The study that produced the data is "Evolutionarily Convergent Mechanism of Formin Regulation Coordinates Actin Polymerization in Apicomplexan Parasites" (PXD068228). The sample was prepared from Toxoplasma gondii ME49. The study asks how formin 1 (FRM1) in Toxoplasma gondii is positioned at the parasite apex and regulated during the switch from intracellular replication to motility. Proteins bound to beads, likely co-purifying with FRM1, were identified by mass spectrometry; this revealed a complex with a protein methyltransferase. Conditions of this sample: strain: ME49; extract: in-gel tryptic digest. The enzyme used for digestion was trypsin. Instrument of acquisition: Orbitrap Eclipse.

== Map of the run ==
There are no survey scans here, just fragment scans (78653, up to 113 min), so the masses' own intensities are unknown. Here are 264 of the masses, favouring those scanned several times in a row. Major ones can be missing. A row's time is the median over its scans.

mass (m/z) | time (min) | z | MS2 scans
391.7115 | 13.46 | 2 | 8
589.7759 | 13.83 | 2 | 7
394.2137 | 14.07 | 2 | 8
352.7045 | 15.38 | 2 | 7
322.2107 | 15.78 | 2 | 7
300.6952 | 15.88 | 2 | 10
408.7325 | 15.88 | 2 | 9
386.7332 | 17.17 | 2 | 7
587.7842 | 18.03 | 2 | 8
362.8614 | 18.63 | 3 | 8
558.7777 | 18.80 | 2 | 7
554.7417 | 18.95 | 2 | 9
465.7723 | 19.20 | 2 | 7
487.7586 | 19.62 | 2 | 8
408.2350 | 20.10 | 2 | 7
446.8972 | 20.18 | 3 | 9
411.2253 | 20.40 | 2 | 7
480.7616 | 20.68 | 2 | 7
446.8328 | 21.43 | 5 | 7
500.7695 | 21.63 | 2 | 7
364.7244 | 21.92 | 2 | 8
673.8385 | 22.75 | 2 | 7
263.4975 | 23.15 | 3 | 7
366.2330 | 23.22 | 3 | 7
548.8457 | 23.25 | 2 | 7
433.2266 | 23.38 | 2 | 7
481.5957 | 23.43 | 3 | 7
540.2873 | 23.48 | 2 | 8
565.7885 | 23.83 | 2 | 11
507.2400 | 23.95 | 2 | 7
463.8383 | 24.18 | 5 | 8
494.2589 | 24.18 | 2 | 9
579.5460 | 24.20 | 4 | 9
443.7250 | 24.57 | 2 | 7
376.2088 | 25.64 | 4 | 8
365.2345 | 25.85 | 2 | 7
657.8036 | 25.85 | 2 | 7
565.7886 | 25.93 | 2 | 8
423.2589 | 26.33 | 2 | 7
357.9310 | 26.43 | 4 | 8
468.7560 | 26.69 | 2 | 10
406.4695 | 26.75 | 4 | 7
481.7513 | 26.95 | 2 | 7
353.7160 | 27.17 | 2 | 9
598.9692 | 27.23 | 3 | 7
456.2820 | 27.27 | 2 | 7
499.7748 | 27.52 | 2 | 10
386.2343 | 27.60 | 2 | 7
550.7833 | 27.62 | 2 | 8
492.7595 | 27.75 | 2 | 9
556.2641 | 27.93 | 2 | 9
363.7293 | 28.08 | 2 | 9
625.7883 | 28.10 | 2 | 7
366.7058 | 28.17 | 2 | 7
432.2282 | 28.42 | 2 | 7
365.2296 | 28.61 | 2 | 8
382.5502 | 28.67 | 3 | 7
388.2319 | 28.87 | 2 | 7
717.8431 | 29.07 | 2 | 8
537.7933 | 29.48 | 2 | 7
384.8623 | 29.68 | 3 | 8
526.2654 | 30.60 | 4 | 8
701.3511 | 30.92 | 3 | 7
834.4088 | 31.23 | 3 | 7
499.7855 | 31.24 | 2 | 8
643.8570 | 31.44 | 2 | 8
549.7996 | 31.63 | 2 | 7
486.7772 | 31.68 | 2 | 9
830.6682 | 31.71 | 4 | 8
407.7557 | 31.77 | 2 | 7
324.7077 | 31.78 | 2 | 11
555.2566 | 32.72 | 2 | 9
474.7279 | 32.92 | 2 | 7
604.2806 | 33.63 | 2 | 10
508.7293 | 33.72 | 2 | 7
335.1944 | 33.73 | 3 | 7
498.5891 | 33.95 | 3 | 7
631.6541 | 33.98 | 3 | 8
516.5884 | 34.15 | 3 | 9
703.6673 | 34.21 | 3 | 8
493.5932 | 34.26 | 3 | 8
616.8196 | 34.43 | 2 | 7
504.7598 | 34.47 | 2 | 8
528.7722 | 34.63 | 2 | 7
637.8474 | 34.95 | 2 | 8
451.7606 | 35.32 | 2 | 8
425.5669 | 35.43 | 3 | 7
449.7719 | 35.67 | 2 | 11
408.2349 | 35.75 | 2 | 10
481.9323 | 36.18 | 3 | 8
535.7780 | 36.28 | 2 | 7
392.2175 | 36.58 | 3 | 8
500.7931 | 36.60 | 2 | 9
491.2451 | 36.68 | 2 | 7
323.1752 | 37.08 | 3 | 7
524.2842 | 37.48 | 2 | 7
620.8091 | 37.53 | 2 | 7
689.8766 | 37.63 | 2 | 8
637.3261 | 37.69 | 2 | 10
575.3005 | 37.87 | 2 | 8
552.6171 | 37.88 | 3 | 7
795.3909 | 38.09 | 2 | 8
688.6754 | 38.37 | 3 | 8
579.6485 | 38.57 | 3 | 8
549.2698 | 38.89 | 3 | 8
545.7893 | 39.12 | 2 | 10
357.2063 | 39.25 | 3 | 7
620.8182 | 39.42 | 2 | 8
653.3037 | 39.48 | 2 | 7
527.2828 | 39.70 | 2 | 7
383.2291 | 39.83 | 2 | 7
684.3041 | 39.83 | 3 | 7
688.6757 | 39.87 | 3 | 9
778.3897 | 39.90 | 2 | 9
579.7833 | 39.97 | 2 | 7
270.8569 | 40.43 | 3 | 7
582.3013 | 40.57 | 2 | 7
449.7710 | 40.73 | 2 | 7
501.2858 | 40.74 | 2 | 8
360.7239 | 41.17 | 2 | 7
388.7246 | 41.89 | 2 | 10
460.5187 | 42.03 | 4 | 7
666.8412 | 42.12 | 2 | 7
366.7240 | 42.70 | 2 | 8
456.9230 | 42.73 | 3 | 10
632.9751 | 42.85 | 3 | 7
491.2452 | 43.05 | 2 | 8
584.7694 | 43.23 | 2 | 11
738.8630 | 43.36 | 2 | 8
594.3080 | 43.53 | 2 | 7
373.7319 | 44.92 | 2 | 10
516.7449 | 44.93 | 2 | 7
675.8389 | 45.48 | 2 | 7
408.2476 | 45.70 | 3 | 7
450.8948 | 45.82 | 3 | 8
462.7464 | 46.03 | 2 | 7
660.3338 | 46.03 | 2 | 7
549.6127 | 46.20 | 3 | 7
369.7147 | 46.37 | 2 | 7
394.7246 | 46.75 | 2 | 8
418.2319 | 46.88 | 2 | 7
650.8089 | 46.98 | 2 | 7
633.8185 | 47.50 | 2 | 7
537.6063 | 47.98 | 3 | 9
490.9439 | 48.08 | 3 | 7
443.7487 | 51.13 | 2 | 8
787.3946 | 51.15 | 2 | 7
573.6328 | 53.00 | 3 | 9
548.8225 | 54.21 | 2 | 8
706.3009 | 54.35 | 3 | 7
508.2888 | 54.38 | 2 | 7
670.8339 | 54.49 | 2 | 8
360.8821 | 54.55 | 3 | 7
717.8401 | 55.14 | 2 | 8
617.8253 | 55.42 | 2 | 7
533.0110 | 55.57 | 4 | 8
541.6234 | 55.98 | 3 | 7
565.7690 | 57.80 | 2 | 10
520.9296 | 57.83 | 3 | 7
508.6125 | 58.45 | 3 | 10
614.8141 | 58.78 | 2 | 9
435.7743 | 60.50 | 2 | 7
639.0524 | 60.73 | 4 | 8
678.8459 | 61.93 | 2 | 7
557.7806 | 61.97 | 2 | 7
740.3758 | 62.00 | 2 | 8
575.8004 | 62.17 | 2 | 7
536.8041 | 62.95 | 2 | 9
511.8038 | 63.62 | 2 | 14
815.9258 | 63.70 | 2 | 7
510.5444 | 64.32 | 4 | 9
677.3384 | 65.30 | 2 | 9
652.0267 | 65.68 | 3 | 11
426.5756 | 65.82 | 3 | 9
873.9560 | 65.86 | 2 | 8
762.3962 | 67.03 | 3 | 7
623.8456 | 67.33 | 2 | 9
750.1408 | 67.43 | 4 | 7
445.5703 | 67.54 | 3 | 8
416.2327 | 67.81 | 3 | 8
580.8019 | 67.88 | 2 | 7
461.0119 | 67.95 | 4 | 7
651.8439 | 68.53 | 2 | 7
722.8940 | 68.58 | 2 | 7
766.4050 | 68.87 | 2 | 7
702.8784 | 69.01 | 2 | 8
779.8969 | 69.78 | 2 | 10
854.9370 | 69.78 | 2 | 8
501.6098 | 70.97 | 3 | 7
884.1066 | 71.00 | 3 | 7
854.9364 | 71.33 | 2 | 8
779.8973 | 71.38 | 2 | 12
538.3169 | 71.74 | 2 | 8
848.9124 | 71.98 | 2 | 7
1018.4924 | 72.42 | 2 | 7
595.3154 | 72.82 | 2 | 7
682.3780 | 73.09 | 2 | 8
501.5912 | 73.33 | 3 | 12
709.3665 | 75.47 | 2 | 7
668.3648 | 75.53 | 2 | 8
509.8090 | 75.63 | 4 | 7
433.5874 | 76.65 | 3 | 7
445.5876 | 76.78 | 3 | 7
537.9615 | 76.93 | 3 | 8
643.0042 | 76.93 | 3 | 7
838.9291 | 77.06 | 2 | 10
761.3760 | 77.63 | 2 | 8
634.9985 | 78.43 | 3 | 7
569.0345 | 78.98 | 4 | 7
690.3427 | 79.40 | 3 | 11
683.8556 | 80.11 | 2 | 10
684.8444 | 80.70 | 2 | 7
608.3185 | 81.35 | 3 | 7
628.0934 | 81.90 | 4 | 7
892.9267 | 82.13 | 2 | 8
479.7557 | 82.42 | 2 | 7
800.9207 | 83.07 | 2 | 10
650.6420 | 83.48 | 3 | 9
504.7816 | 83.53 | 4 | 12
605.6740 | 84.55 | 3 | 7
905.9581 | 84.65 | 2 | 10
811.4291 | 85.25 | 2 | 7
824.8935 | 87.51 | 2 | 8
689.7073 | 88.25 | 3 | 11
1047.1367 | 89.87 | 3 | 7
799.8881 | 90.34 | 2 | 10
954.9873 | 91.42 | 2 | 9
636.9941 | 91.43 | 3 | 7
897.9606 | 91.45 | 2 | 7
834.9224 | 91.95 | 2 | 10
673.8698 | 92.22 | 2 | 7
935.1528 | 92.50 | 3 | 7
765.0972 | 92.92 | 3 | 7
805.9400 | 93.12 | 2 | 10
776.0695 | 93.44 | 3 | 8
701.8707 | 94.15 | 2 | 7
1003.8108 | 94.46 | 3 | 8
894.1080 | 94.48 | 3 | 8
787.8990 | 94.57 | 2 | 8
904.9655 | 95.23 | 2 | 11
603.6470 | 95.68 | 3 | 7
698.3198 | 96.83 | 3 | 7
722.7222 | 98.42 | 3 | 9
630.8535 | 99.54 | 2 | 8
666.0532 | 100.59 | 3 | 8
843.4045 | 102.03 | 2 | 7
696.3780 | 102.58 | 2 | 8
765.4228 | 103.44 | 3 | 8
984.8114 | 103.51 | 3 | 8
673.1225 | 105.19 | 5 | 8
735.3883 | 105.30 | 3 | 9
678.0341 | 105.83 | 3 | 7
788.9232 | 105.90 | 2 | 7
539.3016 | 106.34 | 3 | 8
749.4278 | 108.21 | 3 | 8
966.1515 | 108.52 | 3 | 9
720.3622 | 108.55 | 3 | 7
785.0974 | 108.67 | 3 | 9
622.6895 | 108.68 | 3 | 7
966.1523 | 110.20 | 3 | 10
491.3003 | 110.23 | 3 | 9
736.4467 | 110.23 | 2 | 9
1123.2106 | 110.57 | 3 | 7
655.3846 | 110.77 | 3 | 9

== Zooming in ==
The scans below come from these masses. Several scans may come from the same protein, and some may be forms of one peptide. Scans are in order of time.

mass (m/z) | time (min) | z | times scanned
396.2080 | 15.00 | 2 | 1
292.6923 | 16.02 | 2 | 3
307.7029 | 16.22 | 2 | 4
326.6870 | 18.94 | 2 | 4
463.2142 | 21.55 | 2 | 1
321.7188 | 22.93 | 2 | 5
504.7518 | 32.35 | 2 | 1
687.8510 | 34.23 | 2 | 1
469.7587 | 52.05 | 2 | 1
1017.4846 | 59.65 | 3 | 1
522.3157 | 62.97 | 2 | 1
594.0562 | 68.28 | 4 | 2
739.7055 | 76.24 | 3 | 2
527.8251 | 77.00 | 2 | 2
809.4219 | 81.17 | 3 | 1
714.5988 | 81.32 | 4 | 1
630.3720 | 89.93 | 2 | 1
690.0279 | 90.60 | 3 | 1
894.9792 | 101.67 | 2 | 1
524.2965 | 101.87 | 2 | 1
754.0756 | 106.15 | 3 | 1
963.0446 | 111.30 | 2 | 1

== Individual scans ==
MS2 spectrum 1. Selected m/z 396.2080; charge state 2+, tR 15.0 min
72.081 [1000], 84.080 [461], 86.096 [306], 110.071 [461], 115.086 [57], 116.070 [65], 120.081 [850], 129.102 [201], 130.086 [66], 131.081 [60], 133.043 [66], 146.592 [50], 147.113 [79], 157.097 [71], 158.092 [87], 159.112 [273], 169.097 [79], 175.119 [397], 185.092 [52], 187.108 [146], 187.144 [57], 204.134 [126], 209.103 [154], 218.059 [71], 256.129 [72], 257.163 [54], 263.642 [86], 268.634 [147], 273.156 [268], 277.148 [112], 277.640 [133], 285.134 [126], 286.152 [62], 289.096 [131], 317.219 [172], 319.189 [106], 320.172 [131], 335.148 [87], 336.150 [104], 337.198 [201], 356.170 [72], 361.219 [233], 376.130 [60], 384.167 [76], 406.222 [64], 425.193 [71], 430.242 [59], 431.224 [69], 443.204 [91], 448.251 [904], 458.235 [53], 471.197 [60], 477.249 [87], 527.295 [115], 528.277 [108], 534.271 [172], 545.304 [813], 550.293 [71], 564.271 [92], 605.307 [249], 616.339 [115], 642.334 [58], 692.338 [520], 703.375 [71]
Candidate: VSAGC[+57.0215]LGK
Confidence in the match: very strong
Lower-ranked matches: -
Interpreted peaks: 72.081: immonium V; 84.080: immonium K-NH3; 86.096: immonium L/I; 129.102: y1-H2O; 130.086: y1-NH3; 133.043: immonium C(cam); 147.113: y1; 159.112: a2; 169.097: b2-H2O; 187.108: b2; 204.134: y2; 289.096: internal-AGC[+57.0215]; 317.219: y3; 376.130: internal-SAGC[+57.0215]; 477.249: y4; 534.271: y5; 605.307: y6; 692.338: y7
Apparently also in the isolation window: KAHFSAPSSVR, charge 3, m/z 396.22; its peaks: 175.119: y1; 337.198: b3; 361.219: y3; 448.251: y4; 545.304: y5; 616.339: y6; 642.334: b6; 703.375: y7

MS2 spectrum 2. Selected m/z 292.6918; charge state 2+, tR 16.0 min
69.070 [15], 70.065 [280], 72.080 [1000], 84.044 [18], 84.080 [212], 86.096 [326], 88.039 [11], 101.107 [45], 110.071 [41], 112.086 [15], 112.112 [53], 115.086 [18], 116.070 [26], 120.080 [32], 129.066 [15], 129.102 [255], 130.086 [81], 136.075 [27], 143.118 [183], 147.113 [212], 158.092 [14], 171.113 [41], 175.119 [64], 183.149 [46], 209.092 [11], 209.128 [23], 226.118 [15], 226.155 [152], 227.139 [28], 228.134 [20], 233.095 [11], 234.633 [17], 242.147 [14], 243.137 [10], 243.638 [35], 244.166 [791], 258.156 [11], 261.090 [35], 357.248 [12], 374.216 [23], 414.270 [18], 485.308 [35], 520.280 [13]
Candidate: unknown

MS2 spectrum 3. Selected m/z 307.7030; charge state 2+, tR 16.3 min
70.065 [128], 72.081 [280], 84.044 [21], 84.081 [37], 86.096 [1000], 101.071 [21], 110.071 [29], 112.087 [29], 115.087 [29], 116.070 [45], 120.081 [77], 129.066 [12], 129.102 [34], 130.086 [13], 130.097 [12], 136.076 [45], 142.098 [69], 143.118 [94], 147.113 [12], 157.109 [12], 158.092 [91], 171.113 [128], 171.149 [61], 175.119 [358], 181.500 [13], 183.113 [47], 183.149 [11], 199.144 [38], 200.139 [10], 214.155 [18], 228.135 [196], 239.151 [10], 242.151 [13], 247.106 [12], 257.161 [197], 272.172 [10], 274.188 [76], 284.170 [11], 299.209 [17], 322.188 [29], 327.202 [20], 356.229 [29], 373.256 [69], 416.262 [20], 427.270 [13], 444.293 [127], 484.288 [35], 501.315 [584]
Candidate: unidentified

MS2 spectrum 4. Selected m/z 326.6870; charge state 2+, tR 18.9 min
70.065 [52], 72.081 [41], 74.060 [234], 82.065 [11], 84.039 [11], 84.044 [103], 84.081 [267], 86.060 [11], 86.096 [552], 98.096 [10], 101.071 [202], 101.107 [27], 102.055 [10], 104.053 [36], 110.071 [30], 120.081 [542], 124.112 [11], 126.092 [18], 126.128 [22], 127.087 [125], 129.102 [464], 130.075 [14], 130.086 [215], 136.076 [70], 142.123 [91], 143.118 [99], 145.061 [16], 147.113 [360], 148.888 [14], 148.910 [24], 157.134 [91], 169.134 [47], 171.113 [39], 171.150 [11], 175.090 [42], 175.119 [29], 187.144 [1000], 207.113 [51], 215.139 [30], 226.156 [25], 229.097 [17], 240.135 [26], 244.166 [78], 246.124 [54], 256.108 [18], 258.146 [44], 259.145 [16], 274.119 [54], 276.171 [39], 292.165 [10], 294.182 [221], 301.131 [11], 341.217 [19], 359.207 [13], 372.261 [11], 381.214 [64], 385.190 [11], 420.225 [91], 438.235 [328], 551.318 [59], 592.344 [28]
Candidate: no confident match

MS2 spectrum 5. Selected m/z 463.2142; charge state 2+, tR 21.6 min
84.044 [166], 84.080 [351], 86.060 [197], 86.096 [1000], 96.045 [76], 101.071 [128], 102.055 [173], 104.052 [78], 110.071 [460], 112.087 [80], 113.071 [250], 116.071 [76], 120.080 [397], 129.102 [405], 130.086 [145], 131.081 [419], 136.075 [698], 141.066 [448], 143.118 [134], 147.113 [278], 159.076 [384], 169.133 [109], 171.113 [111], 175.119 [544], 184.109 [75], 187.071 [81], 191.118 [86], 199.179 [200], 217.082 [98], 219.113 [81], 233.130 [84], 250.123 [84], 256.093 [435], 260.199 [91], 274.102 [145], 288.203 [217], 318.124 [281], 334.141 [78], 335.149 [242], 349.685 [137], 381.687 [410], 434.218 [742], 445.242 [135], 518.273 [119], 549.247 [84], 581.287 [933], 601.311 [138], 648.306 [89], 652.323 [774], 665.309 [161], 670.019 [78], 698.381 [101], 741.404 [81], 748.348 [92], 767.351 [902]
Candidate: GTDAFVC[+57.0215]R
Confidence in the match: very strong
Lower-ranked matches: -
Interpreted peaks: 112.087: immonium R-NH3; 120.080: immonium F; 131.081: a2; 141.066: b2-H2O; 159.076: b2; 175.119: y1; 187.071: internal-DA; 191.118: internal-AF-CO; 217.082: internal-TD; 219.113: internal-AF; 256.093: b3-H2O; 274.102: b3; 318.124: y2-NH3; 334.141: internal-DAF; 335.149: y2; 434.218: y3; 581.287: y4; 652.323: y5; 767.351: y6

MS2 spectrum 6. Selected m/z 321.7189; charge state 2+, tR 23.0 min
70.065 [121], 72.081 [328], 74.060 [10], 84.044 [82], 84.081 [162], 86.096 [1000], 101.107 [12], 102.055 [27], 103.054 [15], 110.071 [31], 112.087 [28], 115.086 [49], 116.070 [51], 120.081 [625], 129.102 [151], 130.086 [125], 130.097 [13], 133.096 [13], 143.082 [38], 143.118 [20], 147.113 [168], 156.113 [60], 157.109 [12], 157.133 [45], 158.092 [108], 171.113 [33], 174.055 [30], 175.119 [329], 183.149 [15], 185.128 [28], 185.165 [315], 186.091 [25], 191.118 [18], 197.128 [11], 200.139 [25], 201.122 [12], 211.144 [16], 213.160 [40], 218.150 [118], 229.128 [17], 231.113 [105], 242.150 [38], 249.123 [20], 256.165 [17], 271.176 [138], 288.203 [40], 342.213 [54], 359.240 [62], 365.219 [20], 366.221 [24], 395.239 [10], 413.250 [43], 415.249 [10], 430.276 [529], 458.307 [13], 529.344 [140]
Candidate: no confident match

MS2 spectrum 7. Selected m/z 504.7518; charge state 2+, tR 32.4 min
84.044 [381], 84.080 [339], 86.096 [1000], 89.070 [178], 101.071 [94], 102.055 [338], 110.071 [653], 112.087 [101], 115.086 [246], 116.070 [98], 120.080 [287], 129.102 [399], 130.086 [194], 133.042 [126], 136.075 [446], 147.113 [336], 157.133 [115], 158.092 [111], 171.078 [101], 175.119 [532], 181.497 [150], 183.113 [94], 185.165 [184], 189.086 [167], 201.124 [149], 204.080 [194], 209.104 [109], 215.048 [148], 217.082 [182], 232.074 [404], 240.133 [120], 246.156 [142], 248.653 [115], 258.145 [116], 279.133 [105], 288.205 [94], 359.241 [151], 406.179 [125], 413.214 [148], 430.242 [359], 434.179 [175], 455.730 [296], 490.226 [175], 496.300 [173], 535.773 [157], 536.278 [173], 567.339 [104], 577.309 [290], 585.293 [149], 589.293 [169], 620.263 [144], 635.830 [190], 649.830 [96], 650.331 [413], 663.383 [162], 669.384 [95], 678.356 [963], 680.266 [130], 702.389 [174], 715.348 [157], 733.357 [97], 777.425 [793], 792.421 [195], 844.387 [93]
Candidate: AC[+57.0215]VTFPASR
Confidence in the match: very strong
Lower-ranked matches: -
Interpreted peaks: 112.087: immonium R-NH3; 120.080: immonium F; 133.042: immonium C(cam); 158.092: y1-NH3; 175.119: y1; 204.080: a2; 232.074: b2; 413.214: y4-NH3; 430.242: y4; 577.309: y5; 678.356: y6; 777.425: y7

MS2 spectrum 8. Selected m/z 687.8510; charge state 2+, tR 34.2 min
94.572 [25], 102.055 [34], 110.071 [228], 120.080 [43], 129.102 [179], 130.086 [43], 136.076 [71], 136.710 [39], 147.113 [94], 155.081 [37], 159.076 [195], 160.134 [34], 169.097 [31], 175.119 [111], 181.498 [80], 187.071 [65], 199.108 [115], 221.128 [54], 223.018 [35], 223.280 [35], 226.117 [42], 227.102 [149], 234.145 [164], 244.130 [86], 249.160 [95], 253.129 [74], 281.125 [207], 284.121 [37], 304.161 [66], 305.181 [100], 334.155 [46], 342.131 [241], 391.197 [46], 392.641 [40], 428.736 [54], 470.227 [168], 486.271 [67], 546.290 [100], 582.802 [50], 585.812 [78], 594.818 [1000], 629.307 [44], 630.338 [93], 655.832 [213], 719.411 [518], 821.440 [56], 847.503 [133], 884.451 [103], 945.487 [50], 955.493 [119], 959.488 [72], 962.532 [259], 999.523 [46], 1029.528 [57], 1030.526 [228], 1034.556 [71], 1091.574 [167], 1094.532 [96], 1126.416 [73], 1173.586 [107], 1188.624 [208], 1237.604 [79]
Candidate: DAPEDKPGFLASK
Confidence in the match: very strong
Lower-ranked matches: -
Interpreted peaks: 102.055: immonium E; 120.080: immonium F; 129.102: y1-H2O; 130.086: y1-NH3; 147.113: y1; 155.081: internal-PG; 159.076: a2; 169.097: internal-AP; 187.071: b2; 199.108: internal-PE-CO; 227.102: internal-PE; 234.145: y2; 244.130: internal-DK; 284.121: b3; 305.181: y3; 342.131: internal-PED; 470.227: internal-PEDK; 486.271: internal-PGFLA; 546.290: y10 2+; 585.812: y11-H2O 2+; 594.818: y11 2+; 630.338: y12 2+; 719.411: y7; 847.503: y8; 962.532: y9; 1091.574: y10; 1188.624: y11

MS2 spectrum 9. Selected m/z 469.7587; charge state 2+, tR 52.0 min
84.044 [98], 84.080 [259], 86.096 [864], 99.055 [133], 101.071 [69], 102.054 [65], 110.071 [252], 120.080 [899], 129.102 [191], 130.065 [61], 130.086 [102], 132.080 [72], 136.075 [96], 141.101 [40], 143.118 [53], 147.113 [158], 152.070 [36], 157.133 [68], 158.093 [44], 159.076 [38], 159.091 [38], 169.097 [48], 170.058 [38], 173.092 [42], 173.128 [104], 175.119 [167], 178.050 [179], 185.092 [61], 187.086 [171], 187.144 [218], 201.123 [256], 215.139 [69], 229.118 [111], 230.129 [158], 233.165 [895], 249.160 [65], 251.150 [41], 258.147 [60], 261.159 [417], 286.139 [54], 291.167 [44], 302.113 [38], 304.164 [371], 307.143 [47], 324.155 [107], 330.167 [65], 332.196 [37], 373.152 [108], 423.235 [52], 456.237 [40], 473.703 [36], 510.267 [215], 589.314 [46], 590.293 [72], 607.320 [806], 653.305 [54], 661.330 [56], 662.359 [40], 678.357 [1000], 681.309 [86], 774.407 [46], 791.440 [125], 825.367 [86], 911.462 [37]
Candidate: FLAPSTFR
Confidence in the match: very strong
Lower-ranked matches: -
Interpreted peaks: 86.096: immonium L/I; 120.080: immonium F; 141.101: internal-AP-CO; 158.093: y1-NH3; 169.097: internal-AP; 175.119: y1; 185.092: internal-PS; 233.165: a2; 261.159: b2; 286.139: internal-PST; 304.164: y5 2+; 332.196: b3; 423.235: y3; 510.267: y4; 589.314: y5-H2O; 590.293: y5-NH3; 607.320: y5; 661.330: y6-NH3; 678.357: y6; 774.407: y7-NH3; 791.440: y7

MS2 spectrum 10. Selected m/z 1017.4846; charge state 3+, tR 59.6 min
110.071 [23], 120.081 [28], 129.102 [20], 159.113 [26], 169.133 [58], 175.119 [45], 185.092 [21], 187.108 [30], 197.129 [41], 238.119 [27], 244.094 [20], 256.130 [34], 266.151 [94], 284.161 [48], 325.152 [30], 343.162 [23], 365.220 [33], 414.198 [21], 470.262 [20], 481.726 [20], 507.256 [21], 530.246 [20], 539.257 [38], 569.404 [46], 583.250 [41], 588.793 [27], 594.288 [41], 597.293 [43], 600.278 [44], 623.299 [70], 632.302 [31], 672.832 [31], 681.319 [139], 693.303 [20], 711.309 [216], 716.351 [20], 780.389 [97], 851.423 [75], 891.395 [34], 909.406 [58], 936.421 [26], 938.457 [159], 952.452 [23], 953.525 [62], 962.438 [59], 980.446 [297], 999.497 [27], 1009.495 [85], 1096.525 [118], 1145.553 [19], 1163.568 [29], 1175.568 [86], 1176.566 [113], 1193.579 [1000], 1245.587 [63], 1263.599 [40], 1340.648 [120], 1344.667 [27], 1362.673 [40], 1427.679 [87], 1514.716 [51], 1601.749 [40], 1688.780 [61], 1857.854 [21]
Candidate: ASADTHQPTAPVSVSSSSFPSASAVSSSSSAR
Confidence in the match: very strong
Lower-ranked matches: -
Interpreted peaks: 110.071: immonium H; 120.081: immonium F; 159.113: internal-VS-CO; 169.133: internal-PV-CO; 175.119: y1; 185.092: internal-PS; 187.108: internal-VS; 197.129: internal-PV; 238.119: internal-PSA-H2O; 256.130: internal-PSA; 266.151: internal-PVS-H2O; 284.161: internal-PVS; 343.162: internal-PSAS; 414.198: internal-PSASA; 470.262: internal-PVSVS; 481.726: b10-H2O 2+; 507.256: y5; 530.246: b11-H2O 2+; 539.257: b11 2+; 583.250: b6; 588.793: b12 2+; 594.288: y6; 597.293: y13 2+; 623.299: b13-H2O 2+; 632.302: b13 2+; 672.832: b14-H2O 2+; 681.319: y7; 693.303: b7-H2O; 711.309: b7; 716.351: b15-H2O 2+; 780.389: y8; 851.423: y9; 891.395: b9-H2O; 909.406: b9; 938.457: y10; 952.452: a10; 962.438: b10-H2O; 980.446: b10; 1009.495: y11; 1096.525: y12; 1175.568: y13-H2O; 1176.566: b12; 1193.579: y13; 1245.587: b13-H2O; 1263.599: b13; 1340.648: y14; 1344.667: b14-H2O; 1362.673: b14; 1427.679: y15; 1514.716: y16; 1601.749: y17; 1688.780: y18; 1857.854: b19

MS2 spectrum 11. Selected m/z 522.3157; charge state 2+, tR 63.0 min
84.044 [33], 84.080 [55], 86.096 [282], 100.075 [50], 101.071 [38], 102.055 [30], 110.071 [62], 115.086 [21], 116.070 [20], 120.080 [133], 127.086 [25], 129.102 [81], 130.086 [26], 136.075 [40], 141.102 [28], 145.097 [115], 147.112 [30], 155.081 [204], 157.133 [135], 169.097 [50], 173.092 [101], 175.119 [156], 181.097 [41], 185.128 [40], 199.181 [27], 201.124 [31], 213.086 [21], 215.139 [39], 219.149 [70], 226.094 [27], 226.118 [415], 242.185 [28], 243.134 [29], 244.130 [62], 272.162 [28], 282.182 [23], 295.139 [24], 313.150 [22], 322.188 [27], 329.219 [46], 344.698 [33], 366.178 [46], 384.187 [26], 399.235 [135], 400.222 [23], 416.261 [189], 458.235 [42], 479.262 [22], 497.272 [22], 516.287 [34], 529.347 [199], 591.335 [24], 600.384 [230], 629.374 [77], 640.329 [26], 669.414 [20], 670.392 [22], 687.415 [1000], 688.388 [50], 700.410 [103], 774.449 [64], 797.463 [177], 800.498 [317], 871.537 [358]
Candidate: ATAISALGALR
Confidence in the match: very strong
Lower-ranked matches: -
Interpreted peaks: 86.096: immonium L/I; 145.097: a2; 155.081: b2-H2O; 157.133: internal-AI-CO; 173.092: b2; 175.119: y1; 185.128: internal-AI; 201.124: internal-IS; 226.118: b3-H2O; 244.130: b3; 272.162: internal-AIS; 399.235: y4-NH3; 416.261: y4; 497.272: b6-H2O; 529.347: y5; 600.384: y6; 670.392: y7-NH3; 687.415: y7; 800.498: y8; 871.537: y9

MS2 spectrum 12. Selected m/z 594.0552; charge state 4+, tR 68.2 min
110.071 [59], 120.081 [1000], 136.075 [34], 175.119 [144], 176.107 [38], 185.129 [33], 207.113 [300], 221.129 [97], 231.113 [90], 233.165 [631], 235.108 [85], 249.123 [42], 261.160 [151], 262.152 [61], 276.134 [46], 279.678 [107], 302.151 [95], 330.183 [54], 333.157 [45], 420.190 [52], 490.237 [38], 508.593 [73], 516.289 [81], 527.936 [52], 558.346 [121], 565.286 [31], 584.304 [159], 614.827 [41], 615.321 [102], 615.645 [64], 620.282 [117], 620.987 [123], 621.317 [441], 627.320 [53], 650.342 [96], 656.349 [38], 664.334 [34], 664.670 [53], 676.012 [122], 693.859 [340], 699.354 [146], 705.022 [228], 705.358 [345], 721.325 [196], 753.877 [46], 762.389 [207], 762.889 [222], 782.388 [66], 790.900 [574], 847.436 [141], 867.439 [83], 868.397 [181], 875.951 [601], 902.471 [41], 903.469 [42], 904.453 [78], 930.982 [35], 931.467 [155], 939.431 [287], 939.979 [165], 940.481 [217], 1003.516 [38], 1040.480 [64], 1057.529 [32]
Candidate: FLSFQGLGHSANAQELDQVRR
Confidence in the match: very strong
Lower-ranked matches: -
Interpreted peaks: 110.071: immonium H; 120.081: immonium F; 175.119: y1; 207.113: internal-SF-CO; 233.165: a2; 235.108: internal-SF; 261.160: b2; 276.134: internal-FQ; 279.678: y4 2+; 330.183: b3-H2O; 333.157: internal-FQG; 420.190: internal-SFQG; 508.593: y13 3+; 558.346: y4; 584.304: y16 3+; 614.827: y10 2+; 650.342: y11 2+; 656.349: y5-NH3; 676.012: y18 3+; 693.859: y12 2+; 705.022: y19 3+; 705.358: y19 3+ iso1; 753.877: y13-NH3 2+; 762.389: y13 2+; 762.889: y13 2+ iso1; 782.388: y14-NH3 2+; 790.900: y14 2+; 847.436: y15 2+; 867.439: y16-NH3 2+; 875.951: y16 2+; 930.982: y17-H2O 2+; 931.467: y17-NH3 2+; 939.979: y17 2+; 940.481: y17 2+ iso1
Apparently also in the isolation window: FTAFTGWDSR, charge 2, m/z 594.28; its peaks: 249.123: b2; 262.152: y2; 620.282: y5; 721.325: y6; 868.397: y7; 939.431: y8; 1040.480: y9

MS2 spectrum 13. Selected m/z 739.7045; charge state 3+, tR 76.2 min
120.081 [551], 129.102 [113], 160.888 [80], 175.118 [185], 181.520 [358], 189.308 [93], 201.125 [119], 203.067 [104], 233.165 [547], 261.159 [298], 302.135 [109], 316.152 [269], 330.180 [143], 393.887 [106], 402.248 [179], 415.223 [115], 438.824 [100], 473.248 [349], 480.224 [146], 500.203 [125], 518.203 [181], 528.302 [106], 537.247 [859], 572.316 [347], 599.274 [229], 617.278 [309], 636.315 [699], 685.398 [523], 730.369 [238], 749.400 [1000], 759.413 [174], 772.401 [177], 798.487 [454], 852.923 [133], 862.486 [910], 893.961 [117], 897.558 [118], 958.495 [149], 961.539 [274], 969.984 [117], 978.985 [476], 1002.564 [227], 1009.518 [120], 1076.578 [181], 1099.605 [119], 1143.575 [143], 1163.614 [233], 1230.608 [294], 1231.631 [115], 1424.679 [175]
Relative to scan 12, the neutral mass is about 156.10 Da lighter. Recurring here: that scan's b2 and y1. Shifted by that mass: scan 12's y4 to 402.248 (y3 here).
Candidate: FLSFQGLGHSANAQELDQVR
Confidence in the match: strong
Lower-ranked matches: -
Interpreted peaks: 120.081: immonium F; 175.118: y1; 233.165: a2; 261.159: b2; 330.180: b3-H2O; 402.248: y3; 759.413: y6; 852.923: y16-H2O 2+; 958.495: y8; 969.984: y18-H2O 2+; 978.985: y18 2+; 1143.575: y10; 1230.608: y11; 1424.679: y13
Apparently also in the isolation window: SDLSDVILVGGM[+15.9949]TR, charge 2, m/z 739.88; its peaks: 203.067: b2; 316.152: b3; 480.224: y4; 537.247: y5; 617.278: b6; 636.315: y6; 749.400: y7; 862.486: y8; 1076.578: y10; 1163.614: y11

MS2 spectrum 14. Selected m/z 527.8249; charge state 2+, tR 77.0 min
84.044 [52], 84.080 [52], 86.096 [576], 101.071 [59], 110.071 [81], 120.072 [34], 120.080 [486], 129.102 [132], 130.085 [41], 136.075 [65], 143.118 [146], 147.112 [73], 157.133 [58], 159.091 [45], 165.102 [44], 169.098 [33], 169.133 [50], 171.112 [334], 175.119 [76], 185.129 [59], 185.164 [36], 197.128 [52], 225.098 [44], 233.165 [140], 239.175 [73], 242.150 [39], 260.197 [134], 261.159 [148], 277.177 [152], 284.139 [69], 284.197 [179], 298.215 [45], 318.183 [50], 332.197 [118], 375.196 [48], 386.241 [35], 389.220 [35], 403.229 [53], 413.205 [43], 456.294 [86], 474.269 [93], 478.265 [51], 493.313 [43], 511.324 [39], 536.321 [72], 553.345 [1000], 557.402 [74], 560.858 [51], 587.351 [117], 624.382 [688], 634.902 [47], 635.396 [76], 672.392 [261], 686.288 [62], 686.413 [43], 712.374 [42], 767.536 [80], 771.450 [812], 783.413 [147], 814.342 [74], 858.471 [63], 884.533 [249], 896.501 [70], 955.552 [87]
Candidate: VALFAPPALR
Confidence in the match: very strong
Lower-ranked matches: -
Interpreted peaks: 86.096: immonium L/I; 120.080: immonium F; 143.118: a2; 157.133: internal-AL-CO; 169.098: internal-AP; 171.112: b2; 175.119: y1; 185.129: internal-AL; 233.165: internal-LF-CO; 261.159: internal-LF; 277.177: y5 2+; 284.197: b3; 332.197: internal-ALF; 456.294: y4; 536.321: y5-NH3; 553.345: y5; 624.382: y6; 771.450: y7; 884.533: y8

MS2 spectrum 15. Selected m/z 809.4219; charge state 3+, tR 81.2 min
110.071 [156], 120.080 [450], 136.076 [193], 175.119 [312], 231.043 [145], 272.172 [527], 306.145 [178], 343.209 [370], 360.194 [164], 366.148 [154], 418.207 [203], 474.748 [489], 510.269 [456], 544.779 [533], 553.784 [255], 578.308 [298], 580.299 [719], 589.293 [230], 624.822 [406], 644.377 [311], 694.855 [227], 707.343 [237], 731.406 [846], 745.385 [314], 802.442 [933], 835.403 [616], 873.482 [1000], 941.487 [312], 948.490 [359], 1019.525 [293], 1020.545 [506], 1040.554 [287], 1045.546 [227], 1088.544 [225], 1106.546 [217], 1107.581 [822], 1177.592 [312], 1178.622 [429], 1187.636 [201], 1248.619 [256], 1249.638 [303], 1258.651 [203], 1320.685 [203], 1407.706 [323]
Candidate: HLAQQEQLASAAASFAASSTLAPR
Confidence in the match: very strong
Lower-ranked matches: -
Interpreted peaks: 110.071: immonium H; 120.080: immonium F; 175.119: y1; 272.172: y2; 306.145: internal-ASF; 343.209: y3; 418.207: b7 2+; 474.748: b8 2+; 510.269: b9 2+; 544.779: b10-H2O 2+; 553.784: b10 2+; 578.308: b5; 580.299: b11-H2O 2+; 589.293: b11 2+; 624.822: b12 2+; 644.377: y6; 694.855: b14-H2O 2+; 707.343: b6; 731.406: y7; 802.442: y8; 835.403: b7; 873.482: y9; 948.490: b8; 1019.525: b9; 1020.545: y10; 1088.544: y22 2+; 1106.546: b10; 1107.581: y11; 1177.592: b11; 1178.622: y12; 1248.619: b12; 1249.638: y13; 1320.685: y14; 1407.706: y15

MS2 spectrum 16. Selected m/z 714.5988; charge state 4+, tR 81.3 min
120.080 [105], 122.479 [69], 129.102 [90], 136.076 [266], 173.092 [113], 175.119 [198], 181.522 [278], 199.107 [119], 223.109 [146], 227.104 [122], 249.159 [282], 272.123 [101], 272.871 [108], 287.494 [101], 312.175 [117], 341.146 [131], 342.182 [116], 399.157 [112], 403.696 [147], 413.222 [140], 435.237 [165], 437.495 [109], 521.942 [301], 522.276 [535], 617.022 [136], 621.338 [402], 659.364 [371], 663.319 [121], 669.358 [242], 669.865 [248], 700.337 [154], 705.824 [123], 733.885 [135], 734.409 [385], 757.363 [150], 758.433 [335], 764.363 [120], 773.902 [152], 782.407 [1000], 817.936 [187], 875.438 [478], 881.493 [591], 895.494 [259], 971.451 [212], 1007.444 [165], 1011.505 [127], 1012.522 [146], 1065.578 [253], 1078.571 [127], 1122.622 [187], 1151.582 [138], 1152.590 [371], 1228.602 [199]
Candidate: YSPPFATADGVDAPENTGGLHVFSLHR
Confidence in the match: very strong
Lower-ranked matches: -
Interpreted peaks: 120.080: immonium F; 136.076: immonium Y; 173.092: internal-AT; 175.119: y1; 199.107: internal-PE-CO; 223.109: a2; 227.104: internal-PE; 272.123: internal-DGV; 312.175: y2; 341.146: internal-PEN; 342.182: internal-PPF; 413.222: internal-PPFA; 521.942: y14 3+; 522.276: y14 3+ iso1; 659.364: y5; 663.319: b6; 669.358: y12 2+; 669.865: y12 2+ iso1; 733.885: y13 2+; 758.433: y6; 764.363: b7; 773.902: y14-NH3 2+; 782.407: y14 2+; 817.936: y15 2+; 875.438: y16 2+; 895.494: y7; 1007.444: b10; 1122.622: y10

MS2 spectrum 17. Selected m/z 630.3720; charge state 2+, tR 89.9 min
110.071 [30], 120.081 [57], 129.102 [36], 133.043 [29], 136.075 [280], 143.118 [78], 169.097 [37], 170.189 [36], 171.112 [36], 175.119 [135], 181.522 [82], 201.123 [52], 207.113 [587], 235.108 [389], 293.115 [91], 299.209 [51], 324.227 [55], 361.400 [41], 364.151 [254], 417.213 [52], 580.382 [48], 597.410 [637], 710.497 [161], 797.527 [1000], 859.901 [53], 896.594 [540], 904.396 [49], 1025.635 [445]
Candidate: AYEVSLPLLVR
Confidence in the match: very strong
Lower-ranked matches: -
Interpreted peaks: 136.075: immonium Y; 175.119: y1; 201.123: internal-SL; 207.113: a2; 235.108: b2; 293.115: internal-YE; 299.209: y5 2+; 324.227: internal-LPL; 364.151: b3; 580.382: y5-NH3; 597.410: y5; 710.497: y6; 797.527: y7; 896.594: y8; 1025.635: y9

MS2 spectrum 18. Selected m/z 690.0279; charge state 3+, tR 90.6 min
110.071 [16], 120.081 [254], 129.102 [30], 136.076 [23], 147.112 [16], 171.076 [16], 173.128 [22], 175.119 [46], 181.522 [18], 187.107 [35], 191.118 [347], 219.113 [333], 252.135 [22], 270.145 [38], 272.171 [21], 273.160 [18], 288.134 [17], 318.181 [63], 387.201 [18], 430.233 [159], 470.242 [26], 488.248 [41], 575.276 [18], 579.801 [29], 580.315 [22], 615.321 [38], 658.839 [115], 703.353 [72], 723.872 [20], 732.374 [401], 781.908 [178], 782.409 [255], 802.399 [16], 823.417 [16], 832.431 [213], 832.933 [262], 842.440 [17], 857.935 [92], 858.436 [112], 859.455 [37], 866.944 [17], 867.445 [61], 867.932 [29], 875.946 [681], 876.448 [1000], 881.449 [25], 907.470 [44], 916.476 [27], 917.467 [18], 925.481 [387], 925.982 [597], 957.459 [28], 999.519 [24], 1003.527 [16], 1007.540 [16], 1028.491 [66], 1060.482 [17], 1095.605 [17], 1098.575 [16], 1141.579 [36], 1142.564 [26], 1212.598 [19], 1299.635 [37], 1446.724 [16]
Candidate: AFVSTVFSALADRPLC[+57.0215]ASR
Confidence in the match: very strong
Lower-ranked matches: -
Interpreted peaks: 120.081: immonium F; 175.119: y1; 187.107: internal-VS; 191.118: a2; 219.113: b2; 318.181: b3; 387.201: b4-H2O; 430.233: y7 2+; 488.248: b5-H2O; 579.801: y10 2+; 615.321: y11 2+; 658.839: y12 2+; 703.353: y6; 732.374: y13 2+; 781.908: y14 2+; 782.409: y14 2+ iso1; 832.431: y15 2+; 832.933: y15 2+ iso1; 859.455: y7; 866.944: y16-H2O 2+; 875.946: y16 2+; 876.448: y16 2+ iso1; 916.476: y17-H2O 2+; 925.481: y17 2+; 925.982: y17 2+ iso1; 957.459: y8-NH3; 1028.491: y9-NH3; 1141.579: y10-NH3; 1299.635: y12-NH3; 1446.724: y13-NH3

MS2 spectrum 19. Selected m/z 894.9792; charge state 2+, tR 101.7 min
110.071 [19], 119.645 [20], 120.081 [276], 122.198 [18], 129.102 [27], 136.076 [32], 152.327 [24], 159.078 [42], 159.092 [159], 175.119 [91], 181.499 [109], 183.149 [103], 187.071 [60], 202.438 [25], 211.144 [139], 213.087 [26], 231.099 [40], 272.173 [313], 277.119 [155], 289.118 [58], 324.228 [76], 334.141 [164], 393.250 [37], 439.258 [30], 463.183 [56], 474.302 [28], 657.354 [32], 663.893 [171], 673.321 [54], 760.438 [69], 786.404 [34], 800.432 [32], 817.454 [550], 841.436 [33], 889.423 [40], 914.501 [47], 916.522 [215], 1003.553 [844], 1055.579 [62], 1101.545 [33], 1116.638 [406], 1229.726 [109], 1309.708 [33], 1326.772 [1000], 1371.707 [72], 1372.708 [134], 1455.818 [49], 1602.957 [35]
Candidate: DAFEPLLSVGNATSLVR
Confidence in the match: very strong
Lower-ranked matches: -
Interpreted peaks: 120.081: immonium F; 159.078: a2; 175.119: y1; 183.149: internal-PL-CO; 187.071: b2; 211.144: internal-PL; 277.119: internal-FE; 324.228: internal-PLL; 334.141: b3; 463.183: b4; 474.302: y4; 663.893: y13 2+; 673.321: b6; 760.438: y7; 786.404: b7; 800.432: y8-NH3; 817.454: y8; 916.522: y9; 1003.553: y10; 1116.638: y11; 1229.726: y12; 1326.772: y13; 1455.818: y14

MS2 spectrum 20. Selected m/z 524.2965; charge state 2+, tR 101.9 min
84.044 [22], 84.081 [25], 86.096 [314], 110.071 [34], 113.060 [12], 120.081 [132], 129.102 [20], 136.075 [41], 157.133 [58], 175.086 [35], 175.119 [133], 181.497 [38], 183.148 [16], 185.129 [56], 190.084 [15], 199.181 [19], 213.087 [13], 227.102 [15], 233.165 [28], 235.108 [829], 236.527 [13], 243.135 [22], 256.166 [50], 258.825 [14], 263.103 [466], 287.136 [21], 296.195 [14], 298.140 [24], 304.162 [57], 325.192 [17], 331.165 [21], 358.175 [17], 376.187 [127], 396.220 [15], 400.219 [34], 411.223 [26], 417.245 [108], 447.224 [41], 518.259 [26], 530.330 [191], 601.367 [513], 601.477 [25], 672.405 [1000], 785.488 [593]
Candidate: DFLAALLER
Confidence in the match: very strong
Lower-ranked matches: -
Interpreted peaks: 84.044: immonium E-H2O; 86.096: immonium L/I; 120.081: immonium F; 157.133: internal-LA-CO; 175.119: y1; 185.129: internal-LA; 235.108: a2; 243.135: internal-LE; 256.166: internal-LAA; 263.103: b2; 287.136: y2-NH3; 304.162: y2; 358.175: b3-H2O; 376.187: b3; 400.219: y3-NH3; 417.245: y3; 447.224: b4; 518.259: b5; 530.330: y4; 601.367: y5; 672.405: y6; 785.488: y7

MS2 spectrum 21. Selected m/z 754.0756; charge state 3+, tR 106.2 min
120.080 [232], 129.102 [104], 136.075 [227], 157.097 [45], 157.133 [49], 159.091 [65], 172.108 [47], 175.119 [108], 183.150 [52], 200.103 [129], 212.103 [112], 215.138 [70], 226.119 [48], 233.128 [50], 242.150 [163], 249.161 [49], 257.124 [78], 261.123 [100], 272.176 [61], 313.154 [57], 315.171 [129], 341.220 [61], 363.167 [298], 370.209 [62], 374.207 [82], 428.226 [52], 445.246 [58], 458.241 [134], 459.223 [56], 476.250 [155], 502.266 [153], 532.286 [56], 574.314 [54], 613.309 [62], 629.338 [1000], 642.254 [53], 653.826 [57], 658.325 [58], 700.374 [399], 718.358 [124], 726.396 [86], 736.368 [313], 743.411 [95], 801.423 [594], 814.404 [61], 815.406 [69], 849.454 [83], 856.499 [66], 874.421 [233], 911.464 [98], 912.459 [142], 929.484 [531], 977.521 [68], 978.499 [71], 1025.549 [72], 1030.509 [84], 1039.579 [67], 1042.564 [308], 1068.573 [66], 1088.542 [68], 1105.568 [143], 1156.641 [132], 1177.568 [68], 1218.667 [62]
Candidate: QAYLPYLQQLLQTAPSQAAR
Confidence in the match: very strong
Lower-ranked matches: -
Interpreted peaks: 136.075: immonium Y; 172.108: a2; 175.119: y1; 200.103: b2; 233.128: internal-PY-CO; 242.150: internal-LQ; 257.124: internal-QQ; 261.123: internal-PY; 313.154: internal-PSQ; 315.171: y6 2+; 363.167: b3; 370.209: internal-LQQ; 374.207: internal-YLP; 428.226: y4-NH3; 445.246: y4; 458.241: b4-H2O; 459.223: b4-NH3; 476.250: b4; 502.266: internal-PYLQ; 532.286: y5; 629.338: y6; 700.374: y7; 718.358: b6-H2O; 736.368: b6; 743.411: internal-PYLQQL; 801.423: y8; 849.454: b7; 911.464: y9-H2O; 912.459: y9-NH3; 929.484: y9; 977.521: b8; 1025.549: y10-NH3; 1042.564: y10; 1088.542: b9-NH3; 1105.568: b9; 1218.667: b10

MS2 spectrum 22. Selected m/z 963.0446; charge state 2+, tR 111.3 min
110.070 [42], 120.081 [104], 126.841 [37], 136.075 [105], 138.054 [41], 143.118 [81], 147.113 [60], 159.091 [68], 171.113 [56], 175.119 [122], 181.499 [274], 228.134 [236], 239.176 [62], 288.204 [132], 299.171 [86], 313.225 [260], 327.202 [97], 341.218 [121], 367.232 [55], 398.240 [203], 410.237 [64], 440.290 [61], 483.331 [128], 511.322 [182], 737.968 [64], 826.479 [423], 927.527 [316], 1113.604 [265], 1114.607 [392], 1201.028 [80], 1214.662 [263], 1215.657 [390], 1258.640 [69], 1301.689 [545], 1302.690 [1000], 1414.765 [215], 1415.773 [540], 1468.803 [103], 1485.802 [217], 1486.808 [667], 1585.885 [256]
Candidate: LGGIVALSTWTPLAQELR
Confidence in the match: very strong
Lower-ranked matches: -
Interpreted peaks: 143.118: a2; 159.091: immonium W; 171.113: b2; 175.119: y1; 228.134: b3; 288.204: y2; 313.225: a4; 327.202: internal-GGIV; 341.218: b4; 440.290: b5; 483.331: a6; 511.322: b6; 826.479: y7; 927.527: y8; 1113.604: y9; 1214.662: y10; 1215.657: y10 iso1; 1301.689: y11; 1414.765: y12; 1485.802: y13

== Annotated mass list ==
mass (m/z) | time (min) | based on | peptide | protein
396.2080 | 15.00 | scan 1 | VSAGC[+57.0215]LGK | Phospholipase/carboxylesterase (S8EYA4)
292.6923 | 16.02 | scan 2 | not assigned | -
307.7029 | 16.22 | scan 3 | not assigned | -
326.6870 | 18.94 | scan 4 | not assigned | -
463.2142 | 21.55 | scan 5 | GTDAFVC[+57.0215]R | E3 ubiquitin-protein ligase listerin (S8EWF0)
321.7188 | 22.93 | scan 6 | not assigned | -
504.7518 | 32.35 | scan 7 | AC[+57.0215]VTFPASR | E3 ubiquitin-protein ligase listerin (S8EWF0)
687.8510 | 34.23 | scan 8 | DAPEDKPGFLASK | Phospholipase/carboxylesterase (S8EYA4)
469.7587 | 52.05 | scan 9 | FLAPSTFR | E3 ubiquitin-protein ligase listerin (S8EWF0)
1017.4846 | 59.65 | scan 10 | ASADTHQPTAPVSVSSSSFPSASAVSSSSSAR | Enhancer of polycomb-like protein (S8EXA0)
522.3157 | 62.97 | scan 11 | ATAISALGALR | E3 ubiquitin-protein ligase listerin (S8EWF0)
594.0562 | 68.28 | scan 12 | FLSFQGLGHSANAQELDQVRR | Phospholipase/carboxylesterase (S8EYA4)
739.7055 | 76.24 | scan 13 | FLSFQGLGHSANAQELDQVR | Phospholipase/carboxylesterase (S8EYA4)
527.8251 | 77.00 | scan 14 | VALFAPPALR | Enhancer of polycomb-like protein (S8EXA0)
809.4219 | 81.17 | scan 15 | HLAQQEQLASAAASFAASSTLAPR | Enhancer of polycomb-like protein (S8EXA0)
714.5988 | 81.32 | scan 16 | YSPPFATADGVDAPENTGGLHVFSLHR | Enhancer of polycomb-like protein (S8EXA0)
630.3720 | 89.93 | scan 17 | AYEVSLPLLVR | E3 ubiquitin-protein ligase listerin (S8EWF0)
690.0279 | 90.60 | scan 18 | AFVSTVFSALADRPLC[+57.0215]ASR | E3 ubiquitin-protein ligase listerin (S8EWF0)
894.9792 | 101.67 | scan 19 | DAFEPLLSVGNATSLVR | E3 ubiquitin-protein ligase listerin (S8EWF0)
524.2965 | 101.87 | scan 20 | DFLAALLER | E3 ubiquitin-protein ligase listerin (S8EWF0)
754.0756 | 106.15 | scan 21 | QAYLPYLQQLLQTAPSQAAR | E3 ubiquitin-protein ligase listerin (S8EWF0)
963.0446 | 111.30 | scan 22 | LGGIVALSTWTPLAQELR | Phospholipase/carboxylesterase (S8EYA4)

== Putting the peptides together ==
- Scans 1, 8, 12, 13 and 22: 5 peptides of Phospholipase/carboxylesterase (TGME49_228290, S8EYA4). These scans cover residues 290-302, 345-370 and 456-476 of its 485 residues.
- Scans 5, 7, 9, 11, 17, 18, 19, 20 and 21: 9 peptides of E3 ubiquitin-protein ligase listerin (TGME49_264860, S8EWF0). These scans cover residues 494-518, 641-659, 1105-1115, 1169-1179, 1871-1879, 2612-2620, 2698-2705 and 3423-3442 of its 3871 residues.
- Scans 10, 14, 15 and 16: 4 peptides of Enhancer of polycomb-like protein (TGME49_225000, S8EXA0). These scans cover residues 227-236, 530-561 and 943-993 of its 1474 residues.